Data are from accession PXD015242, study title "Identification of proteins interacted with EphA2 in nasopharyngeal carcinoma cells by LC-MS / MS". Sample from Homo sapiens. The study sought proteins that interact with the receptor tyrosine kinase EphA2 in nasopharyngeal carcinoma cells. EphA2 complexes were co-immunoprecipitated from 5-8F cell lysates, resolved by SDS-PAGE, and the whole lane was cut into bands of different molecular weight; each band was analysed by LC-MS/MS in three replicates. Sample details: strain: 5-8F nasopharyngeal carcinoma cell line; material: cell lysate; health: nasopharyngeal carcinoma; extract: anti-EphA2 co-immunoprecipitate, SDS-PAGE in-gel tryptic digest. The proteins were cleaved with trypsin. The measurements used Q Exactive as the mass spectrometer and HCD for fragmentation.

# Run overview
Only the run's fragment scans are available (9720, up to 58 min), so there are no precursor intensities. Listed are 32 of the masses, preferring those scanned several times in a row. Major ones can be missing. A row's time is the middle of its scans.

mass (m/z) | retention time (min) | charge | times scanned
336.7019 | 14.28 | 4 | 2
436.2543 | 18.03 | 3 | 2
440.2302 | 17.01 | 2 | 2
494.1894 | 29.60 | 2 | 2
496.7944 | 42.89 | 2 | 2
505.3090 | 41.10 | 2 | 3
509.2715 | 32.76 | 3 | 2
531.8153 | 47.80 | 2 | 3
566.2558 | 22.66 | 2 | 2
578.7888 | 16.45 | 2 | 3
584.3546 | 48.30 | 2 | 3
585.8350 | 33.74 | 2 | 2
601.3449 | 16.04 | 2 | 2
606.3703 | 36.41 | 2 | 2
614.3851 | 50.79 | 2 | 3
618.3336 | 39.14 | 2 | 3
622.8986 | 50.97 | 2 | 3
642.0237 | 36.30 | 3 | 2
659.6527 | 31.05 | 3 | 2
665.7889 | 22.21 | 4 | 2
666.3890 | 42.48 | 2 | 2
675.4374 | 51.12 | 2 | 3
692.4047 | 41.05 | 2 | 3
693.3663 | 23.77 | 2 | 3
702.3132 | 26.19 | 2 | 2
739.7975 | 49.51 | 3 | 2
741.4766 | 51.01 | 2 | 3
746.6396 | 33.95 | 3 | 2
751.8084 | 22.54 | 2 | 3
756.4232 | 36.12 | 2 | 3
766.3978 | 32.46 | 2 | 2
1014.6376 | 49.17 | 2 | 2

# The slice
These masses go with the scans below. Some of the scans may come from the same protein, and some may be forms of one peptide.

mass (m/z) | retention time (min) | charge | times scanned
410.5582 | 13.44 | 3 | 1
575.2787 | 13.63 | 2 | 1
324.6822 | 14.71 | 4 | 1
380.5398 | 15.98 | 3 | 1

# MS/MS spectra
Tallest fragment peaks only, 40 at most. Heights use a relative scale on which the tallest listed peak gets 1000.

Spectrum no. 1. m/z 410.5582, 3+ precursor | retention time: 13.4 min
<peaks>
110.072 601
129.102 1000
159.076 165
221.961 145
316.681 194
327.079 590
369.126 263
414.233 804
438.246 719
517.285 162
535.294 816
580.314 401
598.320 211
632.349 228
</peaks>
Top hit: DAKVPSPPPGHK
Confidence: fairly confident, 90%
Protein: DNA topoisomerase 1 (TOP1, P11387)
Assigned peaks:
<peaks>
110.072 601 H immonium
129.102 1000 y_1-H2O
159.076 165 a_2
221.961 145 n/a
316.681 194 y_6++
327.079 590 n/a
369.126 263 n/a
414.233 804 b_4
438.246 719 y_4
517.285 162 n/a
535.294 816 y_5
580.314 401 b_6-H2O
598.320 211 b_6
632.349 228 y_6
</peaks>

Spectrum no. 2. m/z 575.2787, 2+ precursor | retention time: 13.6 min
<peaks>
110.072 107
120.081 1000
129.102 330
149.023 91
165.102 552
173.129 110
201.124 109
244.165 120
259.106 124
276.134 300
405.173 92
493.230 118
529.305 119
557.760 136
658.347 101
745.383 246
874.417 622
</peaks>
Top hit: FQESEERPK
Confidence: confident, 99%
Protein: Heat shock 70 kDa protein 4 (HSPA4, P34932)
Assigned peaks:
<peaks>
110.072 107 n/a
120.081 1000 F immonium
129.102 330 y_1-H2O
149.023 91 n/a
165.102 552 n/a
173.129 110 n/a
201.124 109 n/a
244.165 120 y_2
259.106 124 b_2-NH3
276.134 300 b_2
405.173 92 b_3
493.230 118 b_8-H2O++
529.305 119 y_4
557.760 136 n/a
658.347 101 y_5
745.383 246 y_6
874.417 622 y_7
</peaks>

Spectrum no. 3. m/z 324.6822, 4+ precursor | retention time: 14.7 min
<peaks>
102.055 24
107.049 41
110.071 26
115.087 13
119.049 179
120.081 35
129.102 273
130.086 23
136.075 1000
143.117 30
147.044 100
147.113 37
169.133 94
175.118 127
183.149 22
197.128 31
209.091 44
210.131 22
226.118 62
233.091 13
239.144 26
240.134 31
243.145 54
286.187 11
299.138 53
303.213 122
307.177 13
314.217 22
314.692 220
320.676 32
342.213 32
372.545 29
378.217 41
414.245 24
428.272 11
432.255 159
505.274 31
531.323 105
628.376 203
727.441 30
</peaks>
Top hit: YYNKVPVEKR
Confidence: confident, 99%
Protein: DNA topoisomerase 1 (TOP1, P11387)
Assigned peaks:
<peaks>
102.055 24 E immonium
107.049 41 n/a
110.071 26 n/a
115.087 13 n/a
119.049 179 n/a
120.081 35 n/a
129.102 273 n/a
130.086 23 n/a
136.075 1000 Y immonium
143.117 30 n/a
147.044 100 n/a
147.113 37 n/a
169.133 94 VP-CO internal
175.118 127 y_1
183.149 22 n/a
197.128 31 VP internal
209.091 44 n/a
210.131 22 y_5+++
226.118 62 n/a
233.091 13 n/a
239.144 26 n/a
240.134 31 n/a
243.145 54 NK internal
286.187 11 y_2-NH3
299.138 53 a_2
303.213 122 y_2
307.177 13 n/a
314.217 22 n/a
314.692 220 y_5++
320.676 32 n/a
342.213 32 NKV internal
372.545 29 n/a
378.217 41 y_9+++
414.245 24 y_3-H2O
428.272 11 y_7++
432.255 159 y_3
505.274 31 YNKV internal
531.323 105 y_4
628.376 203 y_5
727.441 30 y_6
</peaks>

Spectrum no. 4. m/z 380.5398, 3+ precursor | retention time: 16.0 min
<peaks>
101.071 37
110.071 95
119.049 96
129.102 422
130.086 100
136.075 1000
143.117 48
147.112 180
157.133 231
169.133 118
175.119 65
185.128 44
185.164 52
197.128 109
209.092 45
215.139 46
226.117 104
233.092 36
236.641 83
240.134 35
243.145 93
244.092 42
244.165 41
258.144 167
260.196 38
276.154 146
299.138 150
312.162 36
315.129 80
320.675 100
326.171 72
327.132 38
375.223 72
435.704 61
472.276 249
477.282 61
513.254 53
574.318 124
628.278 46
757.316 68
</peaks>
Relative to scan 3, the neutral mass is about 156.10 Da lighter. Shifted by that mass, divided by the ion's charge: that scan's y_2 to 147.112 (y_1 here), y_3 to 276.154 (y_2 here), y_4 to 375.223 (y_3 here), y_5 to 472.276 (y_4 here), y_5++ to 236.641 (y_4++ here).
Top hit: YYNKVPVEK
Confidence: confident, 99%
Protein: DNA topoisomerase 1 (TOP1, P11387)
Assigned peaks:
<peaks>
101.071 37 n/a
110.071 95 n/a
119.049 96 n/a
129.102 422 y_1-H2O
130.086 100 y_1-NH3
136.075 1000 Y immonium
143.117 48 n/a
147.112 180 y_1
157.133 231 n/a
169.133 118 VP-CO internal
175.119 65 n/a
185.128 44 n/a
185.164 52 n/a
197.128 109 VP internal
209.092 45 n/a
215.139 46 n/a
226.117 104 n/a
233.092 36 n/a
236.641 83 y_4++
240.134 35 n/a
243.145 93 NK internal
244.092 42 n/a
244.165 41 n/a
258.144 167 y_2-H2O
260.196 38 n/a
276.154 146 y_2
299.138 150 a_2
312.162 36 n/a
315.129 80 n/a
320.675 100 n/a
326.171 72 PVE internal
327.132 38 b_2
375.223 72 y_3
435.704 61 n/a
472.276 249 y_4
477.282 61 n/a
513.254 53 n/a
574.318 124 n/a
628.278 46 n/a
757.316 68 n/a
</peaks>

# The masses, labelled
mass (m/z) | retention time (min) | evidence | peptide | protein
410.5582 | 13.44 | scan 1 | DAKVPSPPPGHK | TOP1
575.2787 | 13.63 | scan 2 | FQESEERPK | HSPA4
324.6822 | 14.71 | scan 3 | YYNKVPVEKR | TOP1
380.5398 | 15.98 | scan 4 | YYNKVPVEK | TOP1

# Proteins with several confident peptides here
- Scans 1, 3 and 4: 3 peptides of DNA topoisomerase 1 (TOP1, P11387). These scans cover residues 389-400 and 537-546 of its 765 residues.